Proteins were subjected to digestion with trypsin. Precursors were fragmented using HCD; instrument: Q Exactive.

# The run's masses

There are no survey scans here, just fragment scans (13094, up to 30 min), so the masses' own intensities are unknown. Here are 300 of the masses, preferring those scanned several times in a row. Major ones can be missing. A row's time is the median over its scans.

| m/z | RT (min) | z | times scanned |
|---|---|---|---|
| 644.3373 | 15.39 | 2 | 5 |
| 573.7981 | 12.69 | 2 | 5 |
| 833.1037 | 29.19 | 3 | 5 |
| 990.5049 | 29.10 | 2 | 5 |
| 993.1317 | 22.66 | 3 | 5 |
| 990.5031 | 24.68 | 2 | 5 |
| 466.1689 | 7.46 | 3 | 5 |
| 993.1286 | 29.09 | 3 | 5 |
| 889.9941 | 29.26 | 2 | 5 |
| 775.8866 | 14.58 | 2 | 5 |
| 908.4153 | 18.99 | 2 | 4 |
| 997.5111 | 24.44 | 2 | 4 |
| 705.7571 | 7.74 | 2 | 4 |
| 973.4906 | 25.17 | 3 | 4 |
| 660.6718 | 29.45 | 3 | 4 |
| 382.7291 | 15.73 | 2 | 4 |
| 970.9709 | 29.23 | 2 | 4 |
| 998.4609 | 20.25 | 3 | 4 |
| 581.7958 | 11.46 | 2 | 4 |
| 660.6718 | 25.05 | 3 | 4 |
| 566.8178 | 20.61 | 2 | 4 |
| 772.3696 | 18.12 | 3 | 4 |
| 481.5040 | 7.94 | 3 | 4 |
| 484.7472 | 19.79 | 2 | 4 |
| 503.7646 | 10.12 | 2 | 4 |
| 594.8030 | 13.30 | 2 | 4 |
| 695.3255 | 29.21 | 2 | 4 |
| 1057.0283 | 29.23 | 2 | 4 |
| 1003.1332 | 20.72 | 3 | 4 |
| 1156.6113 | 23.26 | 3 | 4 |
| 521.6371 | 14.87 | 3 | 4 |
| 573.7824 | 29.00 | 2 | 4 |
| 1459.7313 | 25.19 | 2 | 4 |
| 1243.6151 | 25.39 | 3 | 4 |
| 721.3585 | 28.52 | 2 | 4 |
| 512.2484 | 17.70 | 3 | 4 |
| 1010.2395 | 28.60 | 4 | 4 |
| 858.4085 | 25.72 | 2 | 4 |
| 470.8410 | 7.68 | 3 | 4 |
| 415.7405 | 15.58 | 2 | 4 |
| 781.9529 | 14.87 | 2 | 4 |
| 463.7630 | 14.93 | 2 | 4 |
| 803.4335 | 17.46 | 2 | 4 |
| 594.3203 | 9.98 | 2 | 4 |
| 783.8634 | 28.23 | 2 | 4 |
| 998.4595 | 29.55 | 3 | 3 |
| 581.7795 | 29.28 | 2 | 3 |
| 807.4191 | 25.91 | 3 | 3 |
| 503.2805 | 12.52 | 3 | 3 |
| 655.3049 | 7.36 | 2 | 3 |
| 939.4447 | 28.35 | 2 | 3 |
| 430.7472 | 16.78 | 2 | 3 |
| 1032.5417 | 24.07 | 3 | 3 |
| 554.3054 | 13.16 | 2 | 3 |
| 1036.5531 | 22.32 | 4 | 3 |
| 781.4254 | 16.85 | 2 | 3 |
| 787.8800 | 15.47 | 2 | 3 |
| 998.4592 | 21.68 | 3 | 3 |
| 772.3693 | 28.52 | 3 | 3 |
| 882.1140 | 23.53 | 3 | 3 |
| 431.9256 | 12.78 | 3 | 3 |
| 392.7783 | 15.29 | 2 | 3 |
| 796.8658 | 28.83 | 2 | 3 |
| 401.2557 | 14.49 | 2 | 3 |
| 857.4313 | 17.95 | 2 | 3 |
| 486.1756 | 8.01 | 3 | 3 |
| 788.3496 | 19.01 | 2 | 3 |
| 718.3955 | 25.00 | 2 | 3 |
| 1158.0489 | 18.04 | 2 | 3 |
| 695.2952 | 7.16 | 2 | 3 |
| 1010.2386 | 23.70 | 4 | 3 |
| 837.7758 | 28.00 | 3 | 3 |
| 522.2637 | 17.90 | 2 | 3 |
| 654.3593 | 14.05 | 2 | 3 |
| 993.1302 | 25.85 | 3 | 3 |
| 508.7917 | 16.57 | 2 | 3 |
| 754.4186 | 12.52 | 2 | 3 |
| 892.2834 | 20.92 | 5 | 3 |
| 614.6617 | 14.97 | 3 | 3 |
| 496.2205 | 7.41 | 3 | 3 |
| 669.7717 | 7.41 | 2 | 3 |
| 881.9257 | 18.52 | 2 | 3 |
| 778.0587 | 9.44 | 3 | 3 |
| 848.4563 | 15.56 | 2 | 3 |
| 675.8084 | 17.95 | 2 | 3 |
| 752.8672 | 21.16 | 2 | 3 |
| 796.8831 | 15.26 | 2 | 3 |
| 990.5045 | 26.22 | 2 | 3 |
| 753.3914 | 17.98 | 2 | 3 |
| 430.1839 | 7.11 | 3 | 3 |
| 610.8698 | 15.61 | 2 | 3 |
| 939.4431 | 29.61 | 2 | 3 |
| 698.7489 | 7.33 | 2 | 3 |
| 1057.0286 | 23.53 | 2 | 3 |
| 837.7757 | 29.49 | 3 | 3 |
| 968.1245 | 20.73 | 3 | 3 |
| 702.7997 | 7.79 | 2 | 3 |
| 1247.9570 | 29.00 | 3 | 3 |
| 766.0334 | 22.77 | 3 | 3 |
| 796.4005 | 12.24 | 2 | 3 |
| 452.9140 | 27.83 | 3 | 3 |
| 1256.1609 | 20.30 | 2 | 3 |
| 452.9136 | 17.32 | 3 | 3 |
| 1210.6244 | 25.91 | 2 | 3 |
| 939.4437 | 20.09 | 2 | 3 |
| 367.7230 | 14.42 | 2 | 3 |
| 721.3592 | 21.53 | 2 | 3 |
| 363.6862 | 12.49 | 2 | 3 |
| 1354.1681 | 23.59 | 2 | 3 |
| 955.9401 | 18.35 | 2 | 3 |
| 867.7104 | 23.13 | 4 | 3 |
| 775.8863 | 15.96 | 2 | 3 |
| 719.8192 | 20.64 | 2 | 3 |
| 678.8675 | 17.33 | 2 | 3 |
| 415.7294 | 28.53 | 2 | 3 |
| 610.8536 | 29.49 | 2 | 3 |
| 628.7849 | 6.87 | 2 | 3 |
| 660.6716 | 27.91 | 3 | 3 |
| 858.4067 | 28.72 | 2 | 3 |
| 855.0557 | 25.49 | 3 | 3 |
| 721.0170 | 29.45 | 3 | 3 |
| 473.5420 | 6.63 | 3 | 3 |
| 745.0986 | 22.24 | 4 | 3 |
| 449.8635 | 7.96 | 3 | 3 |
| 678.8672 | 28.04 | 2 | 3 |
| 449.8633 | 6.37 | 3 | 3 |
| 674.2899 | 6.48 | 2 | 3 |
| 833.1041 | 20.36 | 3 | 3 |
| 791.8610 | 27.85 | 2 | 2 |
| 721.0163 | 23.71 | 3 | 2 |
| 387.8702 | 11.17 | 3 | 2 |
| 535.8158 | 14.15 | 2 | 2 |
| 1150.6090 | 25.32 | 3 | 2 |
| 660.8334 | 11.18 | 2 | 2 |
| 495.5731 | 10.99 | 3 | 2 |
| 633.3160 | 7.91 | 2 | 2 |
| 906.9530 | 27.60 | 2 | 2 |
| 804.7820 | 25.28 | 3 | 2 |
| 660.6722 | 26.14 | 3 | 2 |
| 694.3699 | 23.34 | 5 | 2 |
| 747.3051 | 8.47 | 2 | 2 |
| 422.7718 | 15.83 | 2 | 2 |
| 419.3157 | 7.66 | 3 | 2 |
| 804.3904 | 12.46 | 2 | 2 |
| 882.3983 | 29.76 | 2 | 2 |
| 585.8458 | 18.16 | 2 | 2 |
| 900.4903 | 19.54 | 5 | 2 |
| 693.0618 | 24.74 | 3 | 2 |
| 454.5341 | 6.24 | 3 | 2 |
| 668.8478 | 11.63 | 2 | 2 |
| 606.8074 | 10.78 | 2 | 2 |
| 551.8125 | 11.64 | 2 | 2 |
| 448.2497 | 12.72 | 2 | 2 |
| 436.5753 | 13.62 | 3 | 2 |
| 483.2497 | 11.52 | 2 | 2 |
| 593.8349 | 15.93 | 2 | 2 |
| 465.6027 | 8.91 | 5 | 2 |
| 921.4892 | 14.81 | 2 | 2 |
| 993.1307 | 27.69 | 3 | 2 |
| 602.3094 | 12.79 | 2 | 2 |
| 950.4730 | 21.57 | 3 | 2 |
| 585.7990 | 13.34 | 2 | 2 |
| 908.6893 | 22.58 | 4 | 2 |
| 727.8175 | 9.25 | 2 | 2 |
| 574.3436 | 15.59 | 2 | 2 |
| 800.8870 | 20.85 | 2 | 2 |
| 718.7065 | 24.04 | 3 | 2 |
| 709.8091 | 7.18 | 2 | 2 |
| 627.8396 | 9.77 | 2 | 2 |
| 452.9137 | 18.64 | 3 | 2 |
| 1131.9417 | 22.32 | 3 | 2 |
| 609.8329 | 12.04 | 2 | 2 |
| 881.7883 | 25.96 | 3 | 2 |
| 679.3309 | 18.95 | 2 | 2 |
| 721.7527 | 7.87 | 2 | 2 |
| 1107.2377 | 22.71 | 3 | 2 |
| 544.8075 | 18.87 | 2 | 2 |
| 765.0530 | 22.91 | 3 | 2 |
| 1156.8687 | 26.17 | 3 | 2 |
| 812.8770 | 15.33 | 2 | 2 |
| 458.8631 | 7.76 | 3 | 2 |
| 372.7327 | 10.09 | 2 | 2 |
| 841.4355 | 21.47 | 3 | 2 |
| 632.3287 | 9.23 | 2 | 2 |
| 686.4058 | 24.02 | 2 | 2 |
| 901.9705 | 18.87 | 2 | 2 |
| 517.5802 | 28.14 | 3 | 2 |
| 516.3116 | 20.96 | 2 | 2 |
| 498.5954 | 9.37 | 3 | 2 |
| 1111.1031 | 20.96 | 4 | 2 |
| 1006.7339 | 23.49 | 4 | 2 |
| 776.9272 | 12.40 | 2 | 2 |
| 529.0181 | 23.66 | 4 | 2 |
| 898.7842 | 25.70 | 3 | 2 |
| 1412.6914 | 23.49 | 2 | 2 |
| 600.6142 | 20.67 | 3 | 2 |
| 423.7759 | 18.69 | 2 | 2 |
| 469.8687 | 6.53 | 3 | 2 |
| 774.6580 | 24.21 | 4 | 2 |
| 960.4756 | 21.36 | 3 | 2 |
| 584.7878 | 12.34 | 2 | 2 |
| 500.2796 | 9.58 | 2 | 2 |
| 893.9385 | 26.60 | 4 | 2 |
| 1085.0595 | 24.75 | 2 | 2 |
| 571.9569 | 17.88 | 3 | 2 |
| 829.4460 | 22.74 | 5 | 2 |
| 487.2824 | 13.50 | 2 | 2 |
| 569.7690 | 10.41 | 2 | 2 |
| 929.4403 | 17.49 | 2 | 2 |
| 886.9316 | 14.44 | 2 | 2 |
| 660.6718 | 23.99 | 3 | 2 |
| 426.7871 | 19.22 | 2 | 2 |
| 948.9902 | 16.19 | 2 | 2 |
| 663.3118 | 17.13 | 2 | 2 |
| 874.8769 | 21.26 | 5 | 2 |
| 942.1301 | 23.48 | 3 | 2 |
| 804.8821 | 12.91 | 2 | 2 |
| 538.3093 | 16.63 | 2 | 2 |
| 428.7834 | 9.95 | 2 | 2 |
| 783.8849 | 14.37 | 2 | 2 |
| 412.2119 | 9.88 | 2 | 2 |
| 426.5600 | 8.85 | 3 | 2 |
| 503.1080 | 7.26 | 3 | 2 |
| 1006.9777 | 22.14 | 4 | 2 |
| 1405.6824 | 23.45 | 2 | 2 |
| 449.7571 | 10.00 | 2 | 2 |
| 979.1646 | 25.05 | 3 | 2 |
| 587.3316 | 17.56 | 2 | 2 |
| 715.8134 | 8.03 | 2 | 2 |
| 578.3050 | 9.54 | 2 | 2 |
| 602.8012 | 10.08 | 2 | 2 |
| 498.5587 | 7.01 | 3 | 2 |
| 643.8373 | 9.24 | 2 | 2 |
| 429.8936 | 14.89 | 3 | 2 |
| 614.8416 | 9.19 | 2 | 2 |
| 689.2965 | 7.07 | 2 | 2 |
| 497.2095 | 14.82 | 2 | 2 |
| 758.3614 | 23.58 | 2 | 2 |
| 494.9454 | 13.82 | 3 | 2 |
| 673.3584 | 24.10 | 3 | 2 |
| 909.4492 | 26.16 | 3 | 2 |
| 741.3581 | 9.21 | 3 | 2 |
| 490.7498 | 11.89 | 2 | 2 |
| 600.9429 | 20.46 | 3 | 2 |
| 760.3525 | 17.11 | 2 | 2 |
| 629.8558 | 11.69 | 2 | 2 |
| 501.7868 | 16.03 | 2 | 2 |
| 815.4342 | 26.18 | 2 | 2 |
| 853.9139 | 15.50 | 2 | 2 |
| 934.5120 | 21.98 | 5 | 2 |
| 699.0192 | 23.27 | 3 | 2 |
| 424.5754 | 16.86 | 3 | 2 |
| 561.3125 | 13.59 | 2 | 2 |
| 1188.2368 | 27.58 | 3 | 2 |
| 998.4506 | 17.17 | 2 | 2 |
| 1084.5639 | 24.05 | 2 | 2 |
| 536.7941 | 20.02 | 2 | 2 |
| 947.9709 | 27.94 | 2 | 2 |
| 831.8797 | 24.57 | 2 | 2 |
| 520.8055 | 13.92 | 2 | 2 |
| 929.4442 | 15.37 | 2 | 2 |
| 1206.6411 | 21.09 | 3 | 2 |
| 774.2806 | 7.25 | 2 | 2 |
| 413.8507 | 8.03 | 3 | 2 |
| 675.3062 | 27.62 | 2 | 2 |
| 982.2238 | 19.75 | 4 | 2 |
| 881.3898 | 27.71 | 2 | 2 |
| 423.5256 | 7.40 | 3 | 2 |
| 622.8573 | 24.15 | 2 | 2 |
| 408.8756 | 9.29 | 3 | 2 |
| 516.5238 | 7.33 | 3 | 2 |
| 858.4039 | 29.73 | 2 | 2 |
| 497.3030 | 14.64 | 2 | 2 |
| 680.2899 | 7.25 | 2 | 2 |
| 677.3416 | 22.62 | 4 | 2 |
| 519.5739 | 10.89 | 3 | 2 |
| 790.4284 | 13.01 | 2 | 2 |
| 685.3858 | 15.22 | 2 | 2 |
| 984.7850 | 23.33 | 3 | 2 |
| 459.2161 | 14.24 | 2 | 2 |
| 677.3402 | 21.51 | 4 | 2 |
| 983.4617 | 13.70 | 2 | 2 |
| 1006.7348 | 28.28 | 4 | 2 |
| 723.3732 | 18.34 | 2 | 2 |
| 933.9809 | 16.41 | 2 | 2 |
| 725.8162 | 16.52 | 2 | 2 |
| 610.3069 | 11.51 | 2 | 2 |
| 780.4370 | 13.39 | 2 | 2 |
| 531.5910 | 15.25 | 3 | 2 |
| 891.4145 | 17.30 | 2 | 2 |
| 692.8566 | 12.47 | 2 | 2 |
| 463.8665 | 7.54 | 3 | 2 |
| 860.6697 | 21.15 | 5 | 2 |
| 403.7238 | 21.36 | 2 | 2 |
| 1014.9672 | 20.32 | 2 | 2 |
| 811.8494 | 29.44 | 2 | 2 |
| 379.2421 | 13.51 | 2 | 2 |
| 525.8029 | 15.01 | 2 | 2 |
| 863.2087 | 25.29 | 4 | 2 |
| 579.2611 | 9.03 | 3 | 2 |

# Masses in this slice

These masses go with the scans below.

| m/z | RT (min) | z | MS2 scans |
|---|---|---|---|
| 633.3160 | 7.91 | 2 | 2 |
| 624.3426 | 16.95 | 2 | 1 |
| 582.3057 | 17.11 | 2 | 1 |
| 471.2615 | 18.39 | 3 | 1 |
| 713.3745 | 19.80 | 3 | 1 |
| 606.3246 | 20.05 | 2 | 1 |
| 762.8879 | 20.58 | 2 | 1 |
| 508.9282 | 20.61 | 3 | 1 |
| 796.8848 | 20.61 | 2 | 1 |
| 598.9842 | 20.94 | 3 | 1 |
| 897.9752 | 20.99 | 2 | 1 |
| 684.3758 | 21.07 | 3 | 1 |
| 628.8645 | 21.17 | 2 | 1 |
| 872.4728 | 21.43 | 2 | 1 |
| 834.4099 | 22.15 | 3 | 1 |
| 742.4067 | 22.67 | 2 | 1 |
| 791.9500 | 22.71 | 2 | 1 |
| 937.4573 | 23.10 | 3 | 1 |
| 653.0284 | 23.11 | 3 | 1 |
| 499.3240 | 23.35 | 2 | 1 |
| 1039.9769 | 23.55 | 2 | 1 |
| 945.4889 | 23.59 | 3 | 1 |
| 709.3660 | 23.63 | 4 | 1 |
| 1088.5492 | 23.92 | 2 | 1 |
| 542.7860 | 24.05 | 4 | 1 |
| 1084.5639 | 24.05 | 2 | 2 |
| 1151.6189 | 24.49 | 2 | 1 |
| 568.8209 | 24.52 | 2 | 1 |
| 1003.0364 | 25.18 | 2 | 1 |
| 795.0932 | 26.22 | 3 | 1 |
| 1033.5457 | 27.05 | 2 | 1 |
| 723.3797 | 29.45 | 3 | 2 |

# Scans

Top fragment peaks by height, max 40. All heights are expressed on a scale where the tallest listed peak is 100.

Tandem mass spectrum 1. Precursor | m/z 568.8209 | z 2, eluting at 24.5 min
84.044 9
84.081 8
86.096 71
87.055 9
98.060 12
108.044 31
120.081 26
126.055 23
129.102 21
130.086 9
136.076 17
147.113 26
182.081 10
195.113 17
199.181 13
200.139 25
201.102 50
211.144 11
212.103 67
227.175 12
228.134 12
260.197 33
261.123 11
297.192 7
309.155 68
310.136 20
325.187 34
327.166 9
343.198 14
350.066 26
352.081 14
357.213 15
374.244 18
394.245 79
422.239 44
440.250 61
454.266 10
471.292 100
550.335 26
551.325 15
Fragment annotation: nothing assigned
Peptide: unidentified

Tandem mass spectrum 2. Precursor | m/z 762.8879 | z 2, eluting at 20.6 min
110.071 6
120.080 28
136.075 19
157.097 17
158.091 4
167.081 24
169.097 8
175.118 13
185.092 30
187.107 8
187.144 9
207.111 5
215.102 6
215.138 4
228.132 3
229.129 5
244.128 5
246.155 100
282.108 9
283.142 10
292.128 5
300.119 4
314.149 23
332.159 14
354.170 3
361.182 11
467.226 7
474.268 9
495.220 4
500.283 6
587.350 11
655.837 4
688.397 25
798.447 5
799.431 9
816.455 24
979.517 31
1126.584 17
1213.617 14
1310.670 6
Fragment annotation: 120.080 (imm(F)); 136.075 (imm(Y)); 157.097 (int(PS-CO)); 158.091 (y(1)-NH3); 167.081 (int(PS-H2O)); 175.118 (y(1)); 185.092 (int(PS)); 187.107 (a(2)); 187.144 (int(TI-CO)); 215.102 (b(2)); 215.138 (int(TI)); 229.129 (y(2)-NH3); 246.155 (y(2)); 282.108 (int(DPS-H2O)); 292.128 (int(YQ)); 300.119 (int(DPS)); 314.149 (int(PSF-H2O)); 332.159 (int(PSF)); 361.182 (y(3)); 474.268 (y(4)); 495.220 (int(PSFY)); 587.350 (y(5)); 655.837 (y(11)++); 688.397 (y(6)); 798.447 (y(7)-H2O); 799.431 (y(7)-NH3); 816.455 (y(7)); 979.517 (y(8)); 1126.584 (y(9)); 1213.617 (y(10)); 1310.670 (y(11))
Peptide: VDPSFYQTIIDAR - 99%

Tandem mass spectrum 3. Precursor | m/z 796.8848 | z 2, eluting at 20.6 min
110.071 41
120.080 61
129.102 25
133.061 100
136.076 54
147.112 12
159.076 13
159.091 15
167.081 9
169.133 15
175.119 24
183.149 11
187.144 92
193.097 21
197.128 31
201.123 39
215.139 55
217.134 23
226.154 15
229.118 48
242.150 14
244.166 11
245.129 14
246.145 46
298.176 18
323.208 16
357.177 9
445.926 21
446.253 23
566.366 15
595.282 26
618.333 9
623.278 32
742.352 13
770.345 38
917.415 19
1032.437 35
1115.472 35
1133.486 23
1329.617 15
Fragment annotation: 110.071 (imm(H)); 120.080 (imm(F)); 133.061 (y(1)); 187.144 (int(TL-CO)); 197.128 (int(TL-H2O)); 201.123 (a(2)); 215.139 (int(TL)); 229.118 (b(2)); 246.145 (y(2)); 357.177 (b(3)); 595.282 (a(5)); 623.278 (b(5)); 742.352 (a(6)); 770.345 (b(6)); 917.415 (b(7)); 1032.437 (b(8)); 1115.472 (b(9)-H2O); 1133.486 (b(9)); 1329.617 (b(11)-H2O)
Peptide: VEQEHFFDTLTLN - 99%

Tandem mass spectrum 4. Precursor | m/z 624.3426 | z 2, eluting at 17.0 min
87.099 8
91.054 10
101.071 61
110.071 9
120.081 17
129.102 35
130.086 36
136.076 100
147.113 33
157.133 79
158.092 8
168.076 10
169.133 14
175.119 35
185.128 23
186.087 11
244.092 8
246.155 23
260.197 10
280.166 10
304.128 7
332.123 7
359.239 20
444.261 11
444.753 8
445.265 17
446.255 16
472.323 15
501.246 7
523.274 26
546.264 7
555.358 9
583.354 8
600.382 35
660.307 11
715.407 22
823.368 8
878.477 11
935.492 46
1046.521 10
Fragment annotation: 101.071 (imm(Q)); 136.076 (imm(Y)); 157.133 (a(2)); 158.092 (y(1)-NH3); 175.119 (y(1)); 185.128 (b(2)); 186.087 (int(QG)); 244.092 (int(DQ)); 246.155 (y(2)); 359.239 (y(3)); 472.323 (y(4)); 523.274 (y(9)-H2O++); 583.354 (y(5)-NH3); 600.382 (y(5)); 715.407 (y(6)); 878.477 (y(7)); 935.492 (y(8)); 1046.521 (y(9)-NH3)
Peptide: ALQGYDQLLAR - 99%

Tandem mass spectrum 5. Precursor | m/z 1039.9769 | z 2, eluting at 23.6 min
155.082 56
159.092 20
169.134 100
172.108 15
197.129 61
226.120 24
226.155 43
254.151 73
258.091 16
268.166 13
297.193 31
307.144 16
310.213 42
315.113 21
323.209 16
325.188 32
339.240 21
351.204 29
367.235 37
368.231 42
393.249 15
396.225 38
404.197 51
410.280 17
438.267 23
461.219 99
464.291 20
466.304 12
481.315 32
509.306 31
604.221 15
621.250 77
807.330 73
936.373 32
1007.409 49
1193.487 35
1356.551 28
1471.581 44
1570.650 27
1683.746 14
Fragment annotation: 155.082 (int(GP)); 159.092 (imm(W)); 169.134 (int(PV-CO)); 172.108 (a(3)); 197.129 (int(PV)); 226.120 (int(AGP)); 254.151 (int(GPV)); 258.091 (int(PC[+57.0215])); 307.144 (y(2)); 310.213 (int(PVL)); 315.113 (int(C[+57.0215]GP)); 325.188 (int(AGPV)); 367.235 (int(GPVL)); 368.231 (a(5)); 396.225 (b(5)); 404.197 (y(3)); 461.219 (y(4)); 481.315 (a(6)); 509.306 (b(6)); 604.221 (y(5)-NH3); 621.250 (y(5)); 807.330 (y(6)); 936.373 (y(7)); 1007.409 (y(8)); 1193.487 (y(9)); 1356.551 (y(10)); 1471.581 (y(11)); 1570.650 (y(12)); 1683.746 (y(13))
Peptide: AAGPVLVDYWAEWC[+57.0215]GPC[+57.0215]K - 99%

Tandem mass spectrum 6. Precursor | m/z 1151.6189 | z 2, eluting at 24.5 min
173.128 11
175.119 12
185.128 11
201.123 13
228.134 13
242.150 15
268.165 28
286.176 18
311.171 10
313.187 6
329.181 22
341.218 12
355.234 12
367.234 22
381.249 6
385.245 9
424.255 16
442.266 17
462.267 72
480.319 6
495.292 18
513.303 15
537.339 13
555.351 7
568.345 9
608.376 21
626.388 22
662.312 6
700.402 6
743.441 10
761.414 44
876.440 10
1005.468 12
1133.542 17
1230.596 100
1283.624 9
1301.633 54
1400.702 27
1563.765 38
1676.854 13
Fragment annotation: 173.128 (int(TV-CO)); 175.119 (y(1)); 185.128 (b(2)); 201.123 (int(TV)); 228.134 (int(VQ)); 242.150 (int(QL)); 268.165 (b(3)-H2O); 286.176 (b(3)); 311.171 (int(TVQ-H2O)); 329.181 (int(TVQ)); 341.218 (int(VQL)); 355.234 (int(QLI)); 367.234 (b(4)-H2O); 385.245 (b(4)); 442.266 (int(ITVQ)); 462.267 (y(4)); 495.292 (b(5)-H2O); 513.303 (b(5)); 608.376 (b(6)-H2O); 626.388 (b(6)); 761.414 (y(7)); 876.440 (y(8)); 1133.542 (y(11)); 1230.596 (y(12)); 1283.624 (y(13)-H2O); 1301.633 (y(13)); 1400.702 (y(14)); 1563.765 (y(15)); 1676.854 (y(16))
Peptide: AITVQLIYVAPGAEDALDSSLR - 99%

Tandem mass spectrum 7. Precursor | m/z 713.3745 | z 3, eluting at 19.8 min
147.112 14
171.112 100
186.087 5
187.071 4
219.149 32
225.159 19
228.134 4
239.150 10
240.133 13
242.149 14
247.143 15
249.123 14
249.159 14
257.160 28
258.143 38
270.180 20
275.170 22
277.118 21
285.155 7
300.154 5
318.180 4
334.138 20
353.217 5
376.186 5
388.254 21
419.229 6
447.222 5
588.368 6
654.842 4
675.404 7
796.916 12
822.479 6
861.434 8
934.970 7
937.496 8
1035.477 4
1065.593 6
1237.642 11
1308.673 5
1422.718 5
Fragment annotation: 147.112 (y(1)); 171.112 (b(2)); 186.087 (int(NA)); 187.071 (int(EG)); 219.149 (int(VF-CO)); 228.134 (int(LN)); 242.149 (int(IQ)); 247.143 (int(VF)); 249.123 (int(FE-CO)); 257.160 (y(2)-H2O); 258.143 (y(2)-NH3); 270.180 (b(3)); 275.170 (y(2)); 277.118 (int(FE)); 285.155 (int(GLN)); 300.154 (int(EGL)); 318.180 (int(AVF)); 334.138 (int(FEG)); 376.186 (int(VFE)); 388.254 (y(3)); 447.222 (int(AVFE)); 588.368 (y(5)); 654.842 (y(12)++); 675.404 (y(6)); 796.916 (y(15)++); 861.434 (y(16)++); 934.970 (y(17)++); 937.496 (y(8)); 1065.593 (y(9)); 1237.642 (y(11)); 1308.673 (y(12)); 1422.718 (y(13))
Peptide: VAVFEGLNAGDKDFSSIIQK - 99%

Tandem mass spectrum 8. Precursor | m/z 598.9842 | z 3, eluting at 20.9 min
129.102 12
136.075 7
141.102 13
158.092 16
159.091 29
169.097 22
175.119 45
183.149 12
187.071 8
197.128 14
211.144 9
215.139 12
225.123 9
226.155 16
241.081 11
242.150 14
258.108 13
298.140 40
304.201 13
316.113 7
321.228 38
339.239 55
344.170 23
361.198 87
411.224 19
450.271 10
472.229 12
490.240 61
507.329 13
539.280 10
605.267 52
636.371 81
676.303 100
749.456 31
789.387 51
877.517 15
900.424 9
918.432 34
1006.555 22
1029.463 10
Fragment annotation: 141.102 (int(PA-CO)); 158.092 (y(1)-NH3); 159.091 (imm(W)); 169.097 (int(PA)); 175.119 (y(1)); 183.149 (int(PI-CO)); 187.071 (int(AD)); 211.144 (int(PI)); 226.155 (b(2)); 242.150 (int(LQ)); 258.108 (int(QE)); 298.140 (int(PAE)); 316.113 (int(ADE)); 321.228 (b(3)-H2O); 339.239 (b(3)); 344.170 (y(2)-NH3); 361.198 (y(2)); 411.224 (int(IPAE)); 472.229 (y(3)-H2O); 490.240 (y(3)); 507.329 (b(5)); 539.280 (int(PAELQ)); 605.267 (y(4)); 636.371 (b(6)); 676.303 (y(5)); 749.456 (b(7)); 789.387 (y(6)); 877.517 (b(8)); 900.424 (y(7)-H2O); 918.432 (y(7)); 1006.555 (b(9)); 1029.463 (y(8)-NH3)
Peptide: KPIPAELQELADEWR - 99%

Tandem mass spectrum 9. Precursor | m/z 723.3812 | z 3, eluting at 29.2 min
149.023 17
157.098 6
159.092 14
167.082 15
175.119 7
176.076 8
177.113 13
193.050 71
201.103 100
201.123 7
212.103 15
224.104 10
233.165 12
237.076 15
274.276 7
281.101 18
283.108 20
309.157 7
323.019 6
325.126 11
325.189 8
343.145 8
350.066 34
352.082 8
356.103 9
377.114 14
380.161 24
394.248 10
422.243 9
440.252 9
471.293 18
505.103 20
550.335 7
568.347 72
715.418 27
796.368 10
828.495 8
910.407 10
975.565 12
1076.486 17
Fragment annotation: 212.103 (int(GGP)); 309.157 (int(PPN)); 325.189 (int(PNL)); 343.145 (b(3)); 422.243 (int(PPNI)); 471.293 (y(4)); 568.347 (y(5)); 715.418 (y(6)); 796.368 (b(7)); 828.495 (y(7)); 910.407 (b(9)); 975.565 (y(8)); 1076.486 (b(11)-H2O)
Peptide: C[+71.0371]PAPNLEGGPSVFIFPPNIK - 40% or anything else - 60%

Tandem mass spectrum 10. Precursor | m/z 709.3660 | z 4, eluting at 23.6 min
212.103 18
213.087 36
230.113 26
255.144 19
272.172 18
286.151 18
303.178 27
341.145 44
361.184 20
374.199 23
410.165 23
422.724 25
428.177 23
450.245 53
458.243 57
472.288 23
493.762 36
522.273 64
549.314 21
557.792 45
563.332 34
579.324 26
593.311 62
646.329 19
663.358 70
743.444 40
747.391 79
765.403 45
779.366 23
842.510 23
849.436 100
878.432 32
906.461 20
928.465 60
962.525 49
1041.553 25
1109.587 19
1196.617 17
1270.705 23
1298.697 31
Fragment annotation: 212.103 (int(GPG)); 213.087 (int(PD)); 286.151 (y(2)-NH3); 303.178 (y(2)); 341.145 (int(PDQ)); 374.199 (b(9)++); 422.724 (b(10)++); 428.177 (int(PDQS)); 450.245 (y(3)); 458.243 (b(11)++); 493.762 (b(12)++); 522.273 (b(13)++); 549.314 (y(4)); 557.792 (b(14)++); 593.311 (b(7)); 646.329 (y(5)-NH3); 663.358 (y(5)); 747.391 (b(9)); 849.436 (y(6)); 928.465 (b(21)-NH3++); 962.525 (y(7)); 1109.587 (y(8)); 1196.617 (y(9)); 1270.705 (a(16)); 1298.697 (b(16))
Peptide: RPGPGAGPGPAAGAALPDQSFLWNVFQR - 99%

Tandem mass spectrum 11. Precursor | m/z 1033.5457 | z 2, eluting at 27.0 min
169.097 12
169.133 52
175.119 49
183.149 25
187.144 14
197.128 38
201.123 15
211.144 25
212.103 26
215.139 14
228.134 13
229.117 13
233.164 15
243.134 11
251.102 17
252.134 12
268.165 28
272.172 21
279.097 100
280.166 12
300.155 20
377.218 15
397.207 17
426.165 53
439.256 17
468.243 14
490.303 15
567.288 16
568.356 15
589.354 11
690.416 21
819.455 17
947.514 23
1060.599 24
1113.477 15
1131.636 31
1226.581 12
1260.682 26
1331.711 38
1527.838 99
Fragment annotation: 169.133 (int(PV-CO)); 175.119 (y(1)); 183.149 (int(LP-CO)); 187.144 (int(LT-CO)); 197.128 (int(PV)); 201.123 (int(SL)); 211.144 (int(LP)); 215.139 (int(LT)); 251.102 (a(2)); 268.165 (int(PVA)); 279.097 (b(2)); 300.155 (int(VAE)); 377.218 (y(3)); 397.207 (int(PVAE)); 426.165 (b(3)); 468.243 (int(PVAEA)); 490.303 (y(4)); 690.416 (y(6)); 819.455 (y(7)); 947.514 (y(8)); 1060.599 (y(9)); 1131.636 (y(10)); 1260.682 (y(11)); 1331.711 (y(12)); 1527.838 (y(14))
Peptide: YDFLPVAEALQESLLTTR - 99%

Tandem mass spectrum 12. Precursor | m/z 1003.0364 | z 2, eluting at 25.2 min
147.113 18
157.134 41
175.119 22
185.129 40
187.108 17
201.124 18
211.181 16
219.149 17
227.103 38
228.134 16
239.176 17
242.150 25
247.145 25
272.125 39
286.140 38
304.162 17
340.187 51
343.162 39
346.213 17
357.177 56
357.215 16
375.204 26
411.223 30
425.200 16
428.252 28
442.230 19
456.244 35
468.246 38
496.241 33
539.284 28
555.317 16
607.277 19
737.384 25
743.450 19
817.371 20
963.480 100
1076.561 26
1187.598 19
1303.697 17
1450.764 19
Fragment annotation: 147.113 (y(1)); 157.134 (a(2)); 185.129 (b(2)); 219.149 (int(VF-CO)); 227.103 (int(PE)); 228.134 (int(VQ)); 242.150 (b(3)); 247.145 (int(VF)); 272.125 (int(GDV)); 286.140 (int(LGD)); 340.187 (int(LPE)); 346.213 (int(VVF)); 357.177 (b(4)); 375.204 (int(FVQ)); 425.200 (y(3)); 428.252 (a(5)); 442.230 (int(ELQA)); 456.244 (b(5)); 468.246 (int(QLPE)); 496.241 (y(4)); 539.284 (int(PELQA)); 555.317 (b(6)); 607.277 (y(5)-NH3); 737.384 (y(6)); 963.480 (y(8)); 1076.561 (y(9)); 1187.598 (y(10)-NH3); 1303.697 (y(11)); 1450.764 (y(12))
Peptide: ALGDVVFVQLPELQAYDK - 99%

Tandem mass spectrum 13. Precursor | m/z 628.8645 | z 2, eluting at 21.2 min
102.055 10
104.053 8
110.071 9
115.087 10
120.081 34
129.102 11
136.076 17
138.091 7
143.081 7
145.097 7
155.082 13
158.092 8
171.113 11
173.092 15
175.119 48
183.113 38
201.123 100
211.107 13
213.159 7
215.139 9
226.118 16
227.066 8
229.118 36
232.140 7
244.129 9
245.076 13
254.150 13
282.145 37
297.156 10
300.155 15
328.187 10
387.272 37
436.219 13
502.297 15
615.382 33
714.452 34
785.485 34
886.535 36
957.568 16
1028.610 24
Fragment annotation: 102.055 (a(1)); 115.087 (int(AA-CO)); 143.081 (int(AA)); 145.097 (int(AT-CO)); 155.082 (int(AT-H2O)); 158.092 (y(1)-NH3); 171.113 (int(VA)); 173.092 (int(AT)); 175.119 (y(1)); 201.123 (a(2)); 211.107 (b(2)-H2O); 213.159 (int(VL)); 226.118 (int(AAT-H2O)); 229.118 (b(2)); 244.129 (int(AAT)); 282.145 (b(3)-H2O); 300.155 (b(3)); 328.187 (int(VLD)); 387.272 (y(3)); 502.297 (y(4)); 615.382 (y(5)); 714.452 (y(6)); 785.485 (y(7)); 886.535 (y(8)); 957.568 (y(9)); 1028.610 (y(10))
Peptide: EVAATAVLDVIR - 99%

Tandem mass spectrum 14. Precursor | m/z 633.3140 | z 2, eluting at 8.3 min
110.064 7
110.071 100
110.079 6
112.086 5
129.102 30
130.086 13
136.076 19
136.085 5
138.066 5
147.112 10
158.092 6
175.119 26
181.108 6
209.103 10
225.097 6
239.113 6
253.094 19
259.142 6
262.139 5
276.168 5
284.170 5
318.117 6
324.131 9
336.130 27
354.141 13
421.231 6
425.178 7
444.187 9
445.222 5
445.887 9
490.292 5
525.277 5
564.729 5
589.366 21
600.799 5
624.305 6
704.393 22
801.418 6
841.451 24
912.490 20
Fragment annotation: 110.071 (imm(H)); 112.086 (imm(R-NH3)); 158.092 (y(1)-NH3); 175.119 (y(1)); 181.108 (int(HA-CO)); 209.103 (int(HA)); 225.097 (int(SH)); 253.094 (int(HD)); 259.142 (y(2)-NH3); 276.168 (y(2)); 324.131 (int(AHD)); 336.130 (b(3)-H2O); 354.141 (b(3)); 421.231 (y(7)++); 425.178 (b(4)); 525.277 (y(9)++); 589.366 (y(5)); 624.305 (precursor-H2O++); 704.393 (y(6)); 841.451 (y(7)); 912.490 (y(8))
Peptide: ESHAHDVTITR - 99%

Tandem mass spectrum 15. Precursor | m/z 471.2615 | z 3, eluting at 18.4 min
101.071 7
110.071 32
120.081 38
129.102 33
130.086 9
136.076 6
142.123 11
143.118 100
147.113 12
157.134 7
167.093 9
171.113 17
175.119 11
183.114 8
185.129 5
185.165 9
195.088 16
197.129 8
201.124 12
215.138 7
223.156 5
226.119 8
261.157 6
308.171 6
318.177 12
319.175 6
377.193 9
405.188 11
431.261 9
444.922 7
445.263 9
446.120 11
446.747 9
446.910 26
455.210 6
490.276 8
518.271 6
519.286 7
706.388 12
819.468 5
Fragment annotation: 101.071 (imm(Q)); 110.071 (imm(H)); 120.081 (imm(F)); 129.102 (y(1)-H2O); 130.086 (y(1)-NH3); 143.118 (a(2)); 147.113 (y(1)); 167.093 (int(GH-CO)); 171.113 (b(2)); 195.088 (int(GH)); 261.157 (y(2)); 308.171 (int(GHI)); 318.177 (y(3)); 431.261 (y(4)); 706.388 (b(7)); 819.468 (y(7))
Peptide: GIEVGHIFQLGNK - 99%

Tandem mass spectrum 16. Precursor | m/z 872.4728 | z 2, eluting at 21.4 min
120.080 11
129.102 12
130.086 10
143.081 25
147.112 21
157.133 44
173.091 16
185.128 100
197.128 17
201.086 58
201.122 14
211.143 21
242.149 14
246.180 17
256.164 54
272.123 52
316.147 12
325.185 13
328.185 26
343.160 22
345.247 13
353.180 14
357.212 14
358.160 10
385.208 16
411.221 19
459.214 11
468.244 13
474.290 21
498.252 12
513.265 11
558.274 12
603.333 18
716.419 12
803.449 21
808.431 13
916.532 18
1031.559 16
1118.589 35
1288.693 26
Fragment annotation: 129.102 (y(1)-H2O); 130.086 (y(1)-NH3); 143.081 (int(AA)); 147.112 (y(1)); 157.133 (a(2)); 173.091 (int(AE-CO)); 185.128 (b(2)); 201.086 (int(AE)); 201.122 (int(LS)); 242.149 (int(AGL)); 246.180 (y(2)); 256.164 (b(3)); 272.123 (int(AAE)); 316.147 (int(LSD)); 328.185 (int(EVV)); 343.160 (int(AAEA)); 345.247 (y(3)); 357.212 (a(4)); 358.160 (int(EEV)); 385.208 (b(4)); 474.290 (y(4)); 513.265 (b(6)); 603.333 (y(5)); 716.419 (y(6)); 803.449 (y(7)); 916.532 (y(8)); 1031.559 (y(9)); 1118.589 (y(10)); 1288.693 (y(12))
Peptide: LAAEAGLSDLSLEEVVK - 99%

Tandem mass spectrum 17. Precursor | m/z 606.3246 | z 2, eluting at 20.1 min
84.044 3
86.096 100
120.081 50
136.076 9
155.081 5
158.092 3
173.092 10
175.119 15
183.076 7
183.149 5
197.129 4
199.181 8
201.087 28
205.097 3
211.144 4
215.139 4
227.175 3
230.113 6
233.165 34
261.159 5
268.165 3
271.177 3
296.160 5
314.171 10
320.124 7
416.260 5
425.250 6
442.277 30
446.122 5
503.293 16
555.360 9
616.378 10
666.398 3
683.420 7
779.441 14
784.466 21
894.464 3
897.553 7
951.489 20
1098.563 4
Fragment annotation: 86.096 (imm(L/I)); 120.081 (imm(F)); 136.076 (imm(Y)); 158.092 (y(1)-NH3); 175.119 (y(1)); 205.097 (int(FG)); 233.165 (a(2)); 261.159 (b(2)); 271.177 (y(2)-NH3); 320.124 (int(FGD)); 416.260 (y(4)); 503.293 (y(5)); 616.378 (y(6)); 779.441 (y(7)); 894.464 (y(8)); 951.489 (y(9)); 1098.563 (y(10))
Peptide: IFGDYLSGALR - 99%
Apparently also in the isolation window: EALLTQIPLGR, 2+, precursor 605.86. Ions: 201.087 (b(2)); 314.171 (b(3)); 442.277 (y(4)); 555.360 (y(5)); 683.420 (y(6)); 784.466 (y(7)); 897.553 (y(8))

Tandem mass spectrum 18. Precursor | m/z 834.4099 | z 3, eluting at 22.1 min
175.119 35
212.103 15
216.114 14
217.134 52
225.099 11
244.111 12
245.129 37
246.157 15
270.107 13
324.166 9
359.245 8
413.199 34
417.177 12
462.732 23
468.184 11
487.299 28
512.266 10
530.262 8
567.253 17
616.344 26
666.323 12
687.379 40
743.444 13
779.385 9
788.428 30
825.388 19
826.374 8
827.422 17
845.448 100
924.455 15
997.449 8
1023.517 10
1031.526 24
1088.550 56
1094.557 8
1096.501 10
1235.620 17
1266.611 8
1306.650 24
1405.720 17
Fragment annotation: 175.119 (y(1)); 217.134 (int(PF-CO)); 225.099 (int(SH)); 245.129 (int(PF)); 246.157 (y(2)); 270.107 (b(3)); 324.166 (int(SHV)); 359.245 (y(3)); 417.177 (b(4)); 468.184 (int(NESH)); 487.299 (y(4)); 530.262 (b(5)); 616.344 (y(5)); 687.379 (y(6)); 788.428 (y(7)); 845.448 (y(8)); 997.449 (b(9)); 1031.526 (y(9)); 1088.550 (y(10)); 1096.501 (b(10)); 1235.620 (y(11)); 1266.611 (b(12)); 1306.650 (y(12)); 1405.720 (y(13))
Peptide: GDPFINESHVVAFGWGTAEQLAR - 99%

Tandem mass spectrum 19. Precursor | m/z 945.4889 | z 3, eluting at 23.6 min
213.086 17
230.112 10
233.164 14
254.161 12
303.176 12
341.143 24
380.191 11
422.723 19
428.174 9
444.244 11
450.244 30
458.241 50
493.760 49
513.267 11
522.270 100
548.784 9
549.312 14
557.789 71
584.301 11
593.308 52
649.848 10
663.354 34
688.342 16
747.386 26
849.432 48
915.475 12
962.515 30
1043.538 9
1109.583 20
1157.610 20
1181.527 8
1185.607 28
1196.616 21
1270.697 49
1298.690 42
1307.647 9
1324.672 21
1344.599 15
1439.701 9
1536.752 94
The same neutral mass as scan 10, in a different charge state and at about the same time. Recurring here: scan 10's y(2), y(3), y(4), y(5), y(6), y(7), y(8) and y(9).
Fragment annotation: 213.086 (int(PD)); 254.161 (b(2)); 303.176 (y(2)); 341.143 (int(PDQ)); 380.191 (int(PGPGA)); 422.723 (b(10)++); 428.174 (int(PDQS)); 450.244 (y(3)); 458.241 (b(11)++); 493.760 (b(12)++); 513.267 (b(13)-H2O++); 522.270 (b(13)++); 548.784 (b(14)-H2O++); 549.312 (y(4)); 557.789 (b(14)++); 584.301 (b(15)-H2O++); 593.308 (b(7)); 649.848 (b(16)++); 663.354 (y(5)); 747.386 (b(9)); 849.432 (y(6)); 915.475 (b(11)); 962.515 (y(7)); 1043.538 (b(13)); 1109.583 (y(8)); 1157.610 (a(15)); 1185.607 (b(15)); 1196.616 (y(9)); 1270.697 (a(16)); 1298.690 (b(16)); 1307.647 (y(10)-NH3); 1324.672 (y(10)); 1439.701 (y(11)); 1536.752 (y(12))
Peptide: RPGPGAGPGPAAGAALPDQSFLWNVFQR - 99%

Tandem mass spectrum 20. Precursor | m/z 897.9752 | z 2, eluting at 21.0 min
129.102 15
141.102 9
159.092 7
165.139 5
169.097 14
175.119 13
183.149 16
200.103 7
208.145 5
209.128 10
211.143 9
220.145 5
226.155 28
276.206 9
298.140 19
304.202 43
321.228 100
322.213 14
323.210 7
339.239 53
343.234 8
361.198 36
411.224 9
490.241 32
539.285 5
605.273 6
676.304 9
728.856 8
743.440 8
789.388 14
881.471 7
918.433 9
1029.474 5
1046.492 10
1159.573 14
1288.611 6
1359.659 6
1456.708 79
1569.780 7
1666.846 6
The same neutral mass as scan 8, at another charge and at about the same time. The peaks in common include scan 8's b(3), y(1), y(2), y(3), y(4), y(5), y(6) and y(7).
Fragment annotation: 141.102 (int(PA-CO)); 159.092 (imm(W)); 169.097 (int(PA)); 175.119 (y(1)); 183.149 (int(PI-CO)); 208.145 (b(2)-H2O); 209.128 (b(2)-NH3); 211.143 (int(PI)); 226.155 (b(2)); 298.140 (int(PAE)); 321.228 (b(3)-H2O); 322.213 (b(3)-NH3); 339.239 (b(3)); 361.198 (y(2)); 411.224 (int(IPAE)); 490.241 (y(3)); 539.285 (int(PAELQ)); 605.273 (y(4)); 676.304 (y(5)); 728.856 (y(12)++); 789.388 (y(6)); 918.433 (y(7)); 1046.492 (y(8)); 1159.573 (y(9)); 1288.611 (y(10)); 1359.659 (y(11)); 1456.708 (y(12)); 1569.780 (y(13)); 1666.846 (y(14))
Peptide: KPIPAELQELADEWR - 99%

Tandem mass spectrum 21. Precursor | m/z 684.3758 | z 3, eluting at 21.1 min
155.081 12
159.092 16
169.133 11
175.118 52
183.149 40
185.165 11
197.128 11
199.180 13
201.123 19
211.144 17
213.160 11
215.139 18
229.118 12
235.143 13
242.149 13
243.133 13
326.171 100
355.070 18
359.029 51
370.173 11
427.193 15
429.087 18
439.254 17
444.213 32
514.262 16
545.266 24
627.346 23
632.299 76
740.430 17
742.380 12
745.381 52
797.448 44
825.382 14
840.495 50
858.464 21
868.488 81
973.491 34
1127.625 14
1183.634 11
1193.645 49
Fragment annotation: 155.081 (int(GP)); 175.118 (y(1)); 183.149 (int(PI-CO)); 185.165 (int(LV-CO)); 201.123 (int(IS)); 211.144 (int(PI)); 213.160 (int(LV)); 215.139 (int(IE-CO)); 229.118 (int(ID)); 243.133 (int(IE)); 326.171 (int(PID)); 370.173 (y(3)-NH3); 427.193 (y(4)-NH3); 439.254 (int(PIDI)); 444.213 (y(4)); 545.266 (y(5)); 632.299 (y(6)); 740.430 (b(6)); 745.381 (y(7)); 797.448 (b(7)); 840.495 (a(8)); 858.464 (y(8)); 868.488 (b(8)); 973.491 (y(9)); 1183.634 (y(11)); 1193.645 (b(11))
Peptide: RIEELVGAPIDIISTGPDR - 98%

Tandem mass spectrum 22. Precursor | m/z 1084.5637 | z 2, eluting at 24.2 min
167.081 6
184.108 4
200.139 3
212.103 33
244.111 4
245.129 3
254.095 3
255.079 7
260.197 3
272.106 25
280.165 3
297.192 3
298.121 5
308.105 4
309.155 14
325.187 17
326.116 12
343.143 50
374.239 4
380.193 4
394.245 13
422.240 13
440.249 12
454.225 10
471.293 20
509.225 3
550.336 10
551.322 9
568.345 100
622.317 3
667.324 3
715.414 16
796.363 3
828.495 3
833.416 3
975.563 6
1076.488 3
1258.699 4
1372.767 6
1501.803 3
Fragment annotation: 184.108 (int(PN-CO)); 212.103 (int(PN)); 244.111 (a(2)); 245.129 (int(FP)); 254.095 (b(2)-H2O); 260.197 (y(2)); 272.106 (b(2)); 309.155 (int(PPN)); 325.187 (int(PNL)); 343.143 (b(3)); 374.239 (y(3)); 380.193 (int(PAPN)); 422.240 (int(PPNI)); 471.293 (y(4)); 551.322 (y(5)-NH3); 568.345 (y(5)); 622.317 (int(PAPNLE)); 667.324 (b(6)); 715.414 (y(6)); 796.363 (b(7)); 828.495 (y(7)); 975.563 (y(8)); 1076.488 (b(11)-H2O); 1372.767 (y(13)); 1501.803 (y(14))
Peptide: C[+71.0371]PAPNLEGGPSVFIFPPNIK - 75% or anything else - 25%

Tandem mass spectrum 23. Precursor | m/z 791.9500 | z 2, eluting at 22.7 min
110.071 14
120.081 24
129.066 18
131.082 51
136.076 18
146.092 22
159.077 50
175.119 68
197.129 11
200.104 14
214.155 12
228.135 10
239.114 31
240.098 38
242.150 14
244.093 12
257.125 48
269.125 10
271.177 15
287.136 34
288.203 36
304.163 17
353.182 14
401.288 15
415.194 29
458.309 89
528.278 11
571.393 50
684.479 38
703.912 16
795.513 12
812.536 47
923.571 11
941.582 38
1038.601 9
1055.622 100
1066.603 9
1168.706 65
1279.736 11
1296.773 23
Fragment annotation: 131.082 (a(2)); 159.077 (b(2)); 175.119 (y(1)); 200.104 (int(AQ)); 214.155 (int(QL-CO)); 228.135 (int(LN)); 242.150 (int(QL)); 244.093 (int(NE)); 257.125 (int(QQ)); 269.125 (b(3)-H2O); 271.177 (y(2)-NH3); 287.136 (b(3)); 288.203 (y(2)); 401.288 (y(3)); 415.194 (b(4)); 458.309 (y(4)); 528.278 (b(5)); 571.393 (y(5)); 684.479 (y(6)); 703.912 (y(12)-H2O++); 795.513 (y(7)-NH3); 812.536 (y(7)); 923.571 (y(8)-H2O); 941.582 (y(8)); 1038.601 (y(9)-NH3); 1055.622 (y(9)); 1168.706 (y(10)); 1279.736 (y(11)-NH3); 1296.773 (y(11))
Peptide: SAQQLNEQLLGLLR - 99%

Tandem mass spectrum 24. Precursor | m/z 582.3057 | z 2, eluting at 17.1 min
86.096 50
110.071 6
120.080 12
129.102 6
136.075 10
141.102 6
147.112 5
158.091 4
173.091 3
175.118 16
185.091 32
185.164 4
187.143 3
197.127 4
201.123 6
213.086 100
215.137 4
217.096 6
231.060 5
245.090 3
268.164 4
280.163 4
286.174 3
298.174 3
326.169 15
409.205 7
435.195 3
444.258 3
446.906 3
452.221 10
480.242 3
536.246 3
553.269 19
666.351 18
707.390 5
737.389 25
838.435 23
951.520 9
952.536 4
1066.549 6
Fragment annotation: 86.096 (imm(L/I)); 136.075 (imm(Y)); 158.091 (y(1)-NH3); 173.091 (int(TA)); 175.118 (y(1)); 185.091 (a(2)); 187.143 (int(LT-CO)); 197.127 (int(LT-H2O)); 213.086 (b(2)); 215.137 (int(LT)); 268.164 (int(LTA-H2O)); 286.174 (int(LTA)); 298.174 (a(3)); 326.169 (b(3)); 409.205 (b(4)-H2O); 435.195 (y(4)-NH3); 452.221 (y(4)); 480.242 (b(5)-H2O); 536.246 (y(5)-NH3); 553.269 (y(5)); 666.351 (y(6)); 737.389 (y(7)); 838.435 (y(8)); 951.520 (y(9)); 1066.549 (y(10))
Peptide: PDLTALTGGYR - 99%

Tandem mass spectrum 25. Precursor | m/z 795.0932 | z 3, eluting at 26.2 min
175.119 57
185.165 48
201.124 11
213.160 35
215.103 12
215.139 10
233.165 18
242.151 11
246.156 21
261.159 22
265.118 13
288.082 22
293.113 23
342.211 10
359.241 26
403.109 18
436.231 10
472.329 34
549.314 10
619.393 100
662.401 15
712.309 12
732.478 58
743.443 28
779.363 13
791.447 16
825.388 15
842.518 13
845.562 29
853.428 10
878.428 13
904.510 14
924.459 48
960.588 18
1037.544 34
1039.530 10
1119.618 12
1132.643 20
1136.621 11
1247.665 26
Fragment annotation: 175.119 (y(1)); 185.165 (a(2)); 213.160 (b(2)); 215.103 (int(VD)); 233.165 (int(LF-CO)); 242.151 (int(GAI)); 246.156 (y(2)); 261.159 (int(LF)); 288.082 (int(DGD)); 342.211 (y(3)-NH3); 359.241 (y(3)); 403.109 (int(DGDD)); 472.329 (y(4)); 619.393 (y(5)); 732.478 (y(6)); 845.562 (y(7)); 853.428 (b(8)); 924.459 (b(9)); 960.588 (y(8)); 1037.544 (b(10)); 1132.643 (y(10)); 1136.621 (b(11)); 1247.665 (y(11))
Peptide: VLMVDHTGAIVDGDDLLFIIAR - 99%

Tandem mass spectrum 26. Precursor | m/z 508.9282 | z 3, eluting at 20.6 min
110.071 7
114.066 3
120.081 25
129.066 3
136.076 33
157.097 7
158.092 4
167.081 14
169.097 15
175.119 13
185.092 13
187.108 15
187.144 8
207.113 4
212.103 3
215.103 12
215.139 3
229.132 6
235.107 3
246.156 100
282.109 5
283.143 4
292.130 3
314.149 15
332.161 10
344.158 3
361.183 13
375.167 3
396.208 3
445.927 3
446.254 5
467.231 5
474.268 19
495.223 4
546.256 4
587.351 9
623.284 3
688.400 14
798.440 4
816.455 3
The same neutral mass as scan 2, at another charge and at about the same time. Shared peaks include that scan's b(2), y(1), y(2), y(3), y(4), y(5), y(6) and y(7).
Fragment annotation: 120.081 (imm(F)); 136.076 (imm(Y)); 157.097 (int(PS-CO)); 158.092 (y(1)-NH3); 167.081 (int(PS-H2O)); 175.119 (y(1)); 185.092 (int(PS)); 187.108 (a(2)); 187.144 (int(TI-CO)); 207.113 (int(SF-CO)); 215.103 (b(2)); 215.139 (int(TI)); 229.132 (y(2)-NH3); 235.107 (int(SF)); 246.156 (y(2)); 292.130 (int(YQ)); 314.149 (int(PSF-H2O)); 332.161 (int(PSF)); 344.158 (y(3)-NH3); 361.183 (y(3)); 474.268 (y(4)); 495.223 (int(PSFY)); 546.256 (b(5)); 587.351 (y(5)); 623.284 (int(PSFYQ)); 688.400 (y(6)); 798.440 (y(7)-H2O); 816.455 (y(7))
Peptide: VDPSFYQTIIDAR - 99%

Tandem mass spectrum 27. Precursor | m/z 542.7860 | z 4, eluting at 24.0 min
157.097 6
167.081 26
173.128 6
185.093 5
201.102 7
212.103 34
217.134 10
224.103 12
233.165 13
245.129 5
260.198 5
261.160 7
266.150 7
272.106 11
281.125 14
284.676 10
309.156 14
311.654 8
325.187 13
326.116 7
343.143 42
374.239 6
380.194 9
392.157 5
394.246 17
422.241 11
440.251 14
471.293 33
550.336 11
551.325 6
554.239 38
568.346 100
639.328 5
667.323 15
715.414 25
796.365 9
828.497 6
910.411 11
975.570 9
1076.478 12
Fragment annotation: 157.097 (int(PS-CO)); 167.081 (int(PS-H2O)); 185.093 (int(PS)); 212.103 (int(PN)); 217.134 (int(FP-CO)); 233.165 (int(FI-CO)); 245.129 (int(FP)); 260.198 (y(2)); 261.160 (int(FI)); 266.150 (int(PAP)); 272.106 (b(2)); 284.676 (y(5)++); 309.156 (int(PPN)); 325.187 (int(PNL)); 343.143 (b(3)); 374.239 (y(3)); 380.194 (int(PAPN)); 422.241 (int(PPNI)); 471.293 (y(4)); 551.325 (y(5)-NH3); 554.239 (b(5)); 568.346 (y(5)); 639.328 (a(6)); 667.323 (b(6)); 715.414 (y(6)); 796.365 (b(7)); 828.497 (y(7)); 910.411 (b(9)); 975.570 (y(8)); 1076.478 (b(11)-H2O)
Peptide: C[+71.0371]PAPNLEGGPSVFIFPPNIK - 75% or anything else - 25%

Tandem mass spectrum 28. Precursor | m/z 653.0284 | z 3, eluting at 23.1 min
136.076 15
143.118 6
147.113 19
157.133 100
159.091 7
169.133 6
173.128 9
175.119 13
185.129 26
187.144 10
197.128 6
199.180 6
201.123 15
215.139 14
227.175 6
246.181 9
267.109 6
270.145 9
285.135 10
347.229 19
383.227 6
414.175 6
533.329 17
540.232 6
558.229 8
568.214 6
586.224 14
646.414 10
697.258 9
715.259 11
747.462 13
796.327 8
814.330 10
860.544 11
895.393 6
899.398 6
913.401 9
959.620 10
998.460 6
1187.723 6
Fragment annotation: 147.113 (y(1)); 157.133 (a(2)); 173.128 (int(LS-CO)); 185.129 (b(2)); 201.123 (int(LS)); 215.139 (y(4)-NH3++); 246.181 (y(2)); 267.109 (int(HE)); 285.135 (int(FH)); 347.229 (y(3)); 414.175 (int(FHE)); 533.329 (y(5)); 646.414 (y(6)); 747.462 (y(7)); 860.544 (y(8)); 899.398 (b(8)); 959.620 (y(9)); 998.460 (b(9)); 1187.723 (y(11))
Peptide: ALEGDFHEVVLTLSVTVK - 99%

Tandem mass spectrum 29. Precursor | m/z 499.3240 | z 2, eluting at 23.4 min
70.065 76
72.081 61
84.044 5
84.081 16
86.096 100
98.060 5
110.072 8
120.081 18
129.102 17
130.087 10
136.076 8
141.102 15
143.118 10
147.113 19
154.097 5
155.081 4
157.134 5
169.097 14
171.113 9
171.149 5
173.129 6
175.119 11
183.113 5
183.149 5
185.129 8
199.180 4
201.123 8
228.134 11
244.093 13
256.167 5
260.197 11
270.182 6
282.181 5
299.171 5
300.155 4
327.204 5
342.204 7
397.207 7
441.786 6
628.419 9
Fragment annotation: 72.081 (imm(V)); 84.081 (imm(K-NH3)); 86.096 (imm(L/I)); 129.102 (y(1)-H2O); 130.087 (y(1)-NH3); 147.113 (y(1)); 228.134 (b(3)); 256.167 (int(AAL)); 260.197 (y(2)); 299.171 (b(4))
Peptide: AGVAALLAALK - 90%

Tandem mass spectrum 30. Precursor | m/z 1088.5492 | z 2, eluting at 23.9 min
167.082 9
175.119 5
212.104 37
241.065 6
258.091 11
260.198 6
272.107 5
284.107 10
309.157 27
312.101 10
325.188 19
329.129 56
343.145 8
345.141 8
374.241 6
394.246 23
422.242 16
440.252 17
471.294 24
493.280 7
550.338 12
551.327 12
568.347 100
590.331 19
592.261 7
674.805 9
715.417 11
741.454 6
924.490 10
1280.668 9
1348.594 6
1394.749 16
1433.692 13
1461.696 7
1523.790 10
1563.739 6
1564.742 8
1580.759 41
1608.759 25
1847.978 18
Fragment annotation: 212.104 (int(PN)); 258.091 (b(2)); 260.198 (y(2)); 309.157 (int(PPN)); 325.188 (int(PNL)); 329.129 (b(3)); 374.241 (y(3)); 422.242 (int(PPNI)); 471.294 (y(4)); 493.280 (int(PAPNL)); 551.327 (y(5)-NH3); 568.347 (y(5)); 715.417 (y(6)); 924.490 (y(17)++); 1348.594 (b(13)); 1433.692 (a(14)); 1461.696 (b(14)); 1523.790 (y(14)); 1580.759 (a(15)); 1608.759 (b(15)); 1847.978 (y(17))
Peptide: C[+57.0215]PAPNLEGGPSVFIFPPNIK with a sodium ion in place of a proton (+21.982 Da) (unlocalised) - 40% or anything else - 60%

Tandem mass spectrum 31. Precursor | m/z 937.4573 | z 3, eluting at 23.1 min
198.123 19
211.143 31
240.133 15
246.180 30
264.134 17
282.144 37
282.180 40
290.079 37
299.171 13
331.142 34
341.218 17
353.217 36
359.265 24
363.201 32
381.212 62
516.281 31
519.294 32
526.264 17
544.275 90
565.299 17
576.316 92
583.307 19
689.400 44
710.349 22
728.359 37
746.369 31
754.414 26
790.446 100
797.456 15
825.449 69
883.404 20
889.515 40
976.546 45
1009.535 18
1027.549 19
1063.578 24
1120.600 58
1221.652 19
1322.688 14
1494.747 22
Fragment annotation: nothing assigned
Peptide: unidentified

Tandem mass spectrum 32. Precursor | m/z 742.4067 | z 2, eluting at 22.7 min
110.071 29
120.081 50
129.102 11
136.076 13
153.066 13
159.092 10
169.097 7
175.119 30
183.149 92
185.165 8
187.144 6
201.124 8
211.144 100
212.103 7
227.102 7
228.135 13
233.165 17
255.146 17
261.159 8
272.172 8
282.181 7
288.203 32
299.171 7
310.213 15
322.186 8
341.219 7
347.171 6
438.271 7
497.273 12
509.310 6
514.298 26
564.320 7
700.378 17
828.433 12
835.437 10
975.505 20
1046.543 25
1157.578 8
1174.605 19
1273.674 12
Fragment annotation: 120.081 (imm(F)); 159.092 (imm(W)); 175.119 (y(1)); 183.149 (a(2)); 211.144 (b(2)); 227.102 (int(PE)); 228.135 (int(VQ)); 288.203 (y(2)); 299.171 (int(VQA)); 310.213 (b(3)); 341.219 (int(LVQ)); 347.171 (int(QAF)); 438.271 (b(4)); 497.273 (y(4)-NH3); 509.310 (b(5)); 514.298 (y(4)); 700.378 (y(5)); 828.433 (y(6)); 975.505 (y(7)); 1046.543 (y(8)); 1157.578 (y(9)-NH3); 1174.605 (y(9)); 1273.674 (y(10))
Peptide: PLVQAFQWPEIR - 99%

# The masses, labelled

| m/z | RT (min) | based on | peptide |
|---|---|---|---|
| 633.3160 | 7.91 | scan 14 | ESHAHDVTITR |
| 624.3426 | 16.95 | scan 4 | ALQGYDQLLAR |
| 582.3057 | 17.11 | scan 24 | PDLTALTGGYR |
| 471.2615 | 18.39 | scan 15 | GIEVGHIFQLGNK |
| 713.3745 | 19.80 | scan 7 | VAVFEGLNAGDKDFSSIIQK |
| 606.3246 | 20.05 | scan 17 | IFGDYLSGALR |
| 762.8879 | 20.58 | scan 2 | VDPSFYQTIIDAR |
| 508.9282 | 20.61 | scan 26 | VDPSFYQTIIDAR |
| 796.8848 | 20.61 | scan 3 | VEQEHFFDTLTLN |
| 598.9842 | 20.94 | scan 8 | KPIPAELQELADEWR |
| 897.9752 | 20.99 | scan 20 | KPIPAELQELADEWR |
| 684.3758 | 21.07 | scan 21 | RIEELVGAPIDIISTGPDR |
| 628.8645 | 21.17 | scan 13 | EVAATAVLDVIR |
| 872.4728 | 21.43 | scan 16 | LAAEAGLSDLSLEEVVK |
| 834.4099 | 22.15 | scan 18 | GDPFINESHVVAFGWGTAEQLAR |
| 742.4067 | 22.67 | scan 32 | PLVQAFQWPEIR |
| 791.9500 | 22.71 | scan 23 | SAQQLNEQLLGLLR |
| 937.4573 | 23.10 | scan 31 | unlabelled |
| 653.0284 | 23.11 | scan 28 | ALEGDFHEVVLTLSVTVK |
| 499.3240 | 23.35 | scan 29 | AGVAALLAALK |
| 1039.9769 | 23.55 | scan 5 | AAGPVLVDYWAEWC[+57.0215]GPC[+57.0215]K |
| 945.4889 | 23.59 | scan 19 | RPGPGAGPGPAAGAALPDQSFLWNVFQR |
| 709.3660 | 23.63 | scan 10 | RPGPGAGPGPAAGAALPDQSFLWNVFQR |
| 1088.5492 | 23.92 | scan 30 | C[+57.0215]PAPNLEGGPSVFIFPPNIK with a sodium ion in place of a proton (+21.982 Da); the site is not settled (only a guess) |
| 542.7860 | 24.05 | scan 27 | C[+71.0371]PAPNLEGGPSVFIFPPNIK (uncertain) |
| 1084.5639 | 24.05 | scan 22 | C[+71.0371]PAPNLEGGPSVFIFPPNIK (uncertain) |
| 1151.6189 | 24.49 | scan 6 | AITVQLIYVAPGAEDALDSSLR |
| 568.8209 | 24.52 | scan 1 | unlabelled |
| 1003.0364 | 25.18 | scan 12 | ALGDVVFVQLPELQAYDK |
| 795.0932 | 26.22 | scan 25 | VLMVDHTGAIVDGDDLLFIIAR |
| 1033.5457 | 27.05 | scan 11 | YDFLPVAEALQESLLTTR |
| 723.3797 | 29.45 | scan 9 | C[+71.0371]PAPNLEGGPSVFIFPPNIK (only a guess) |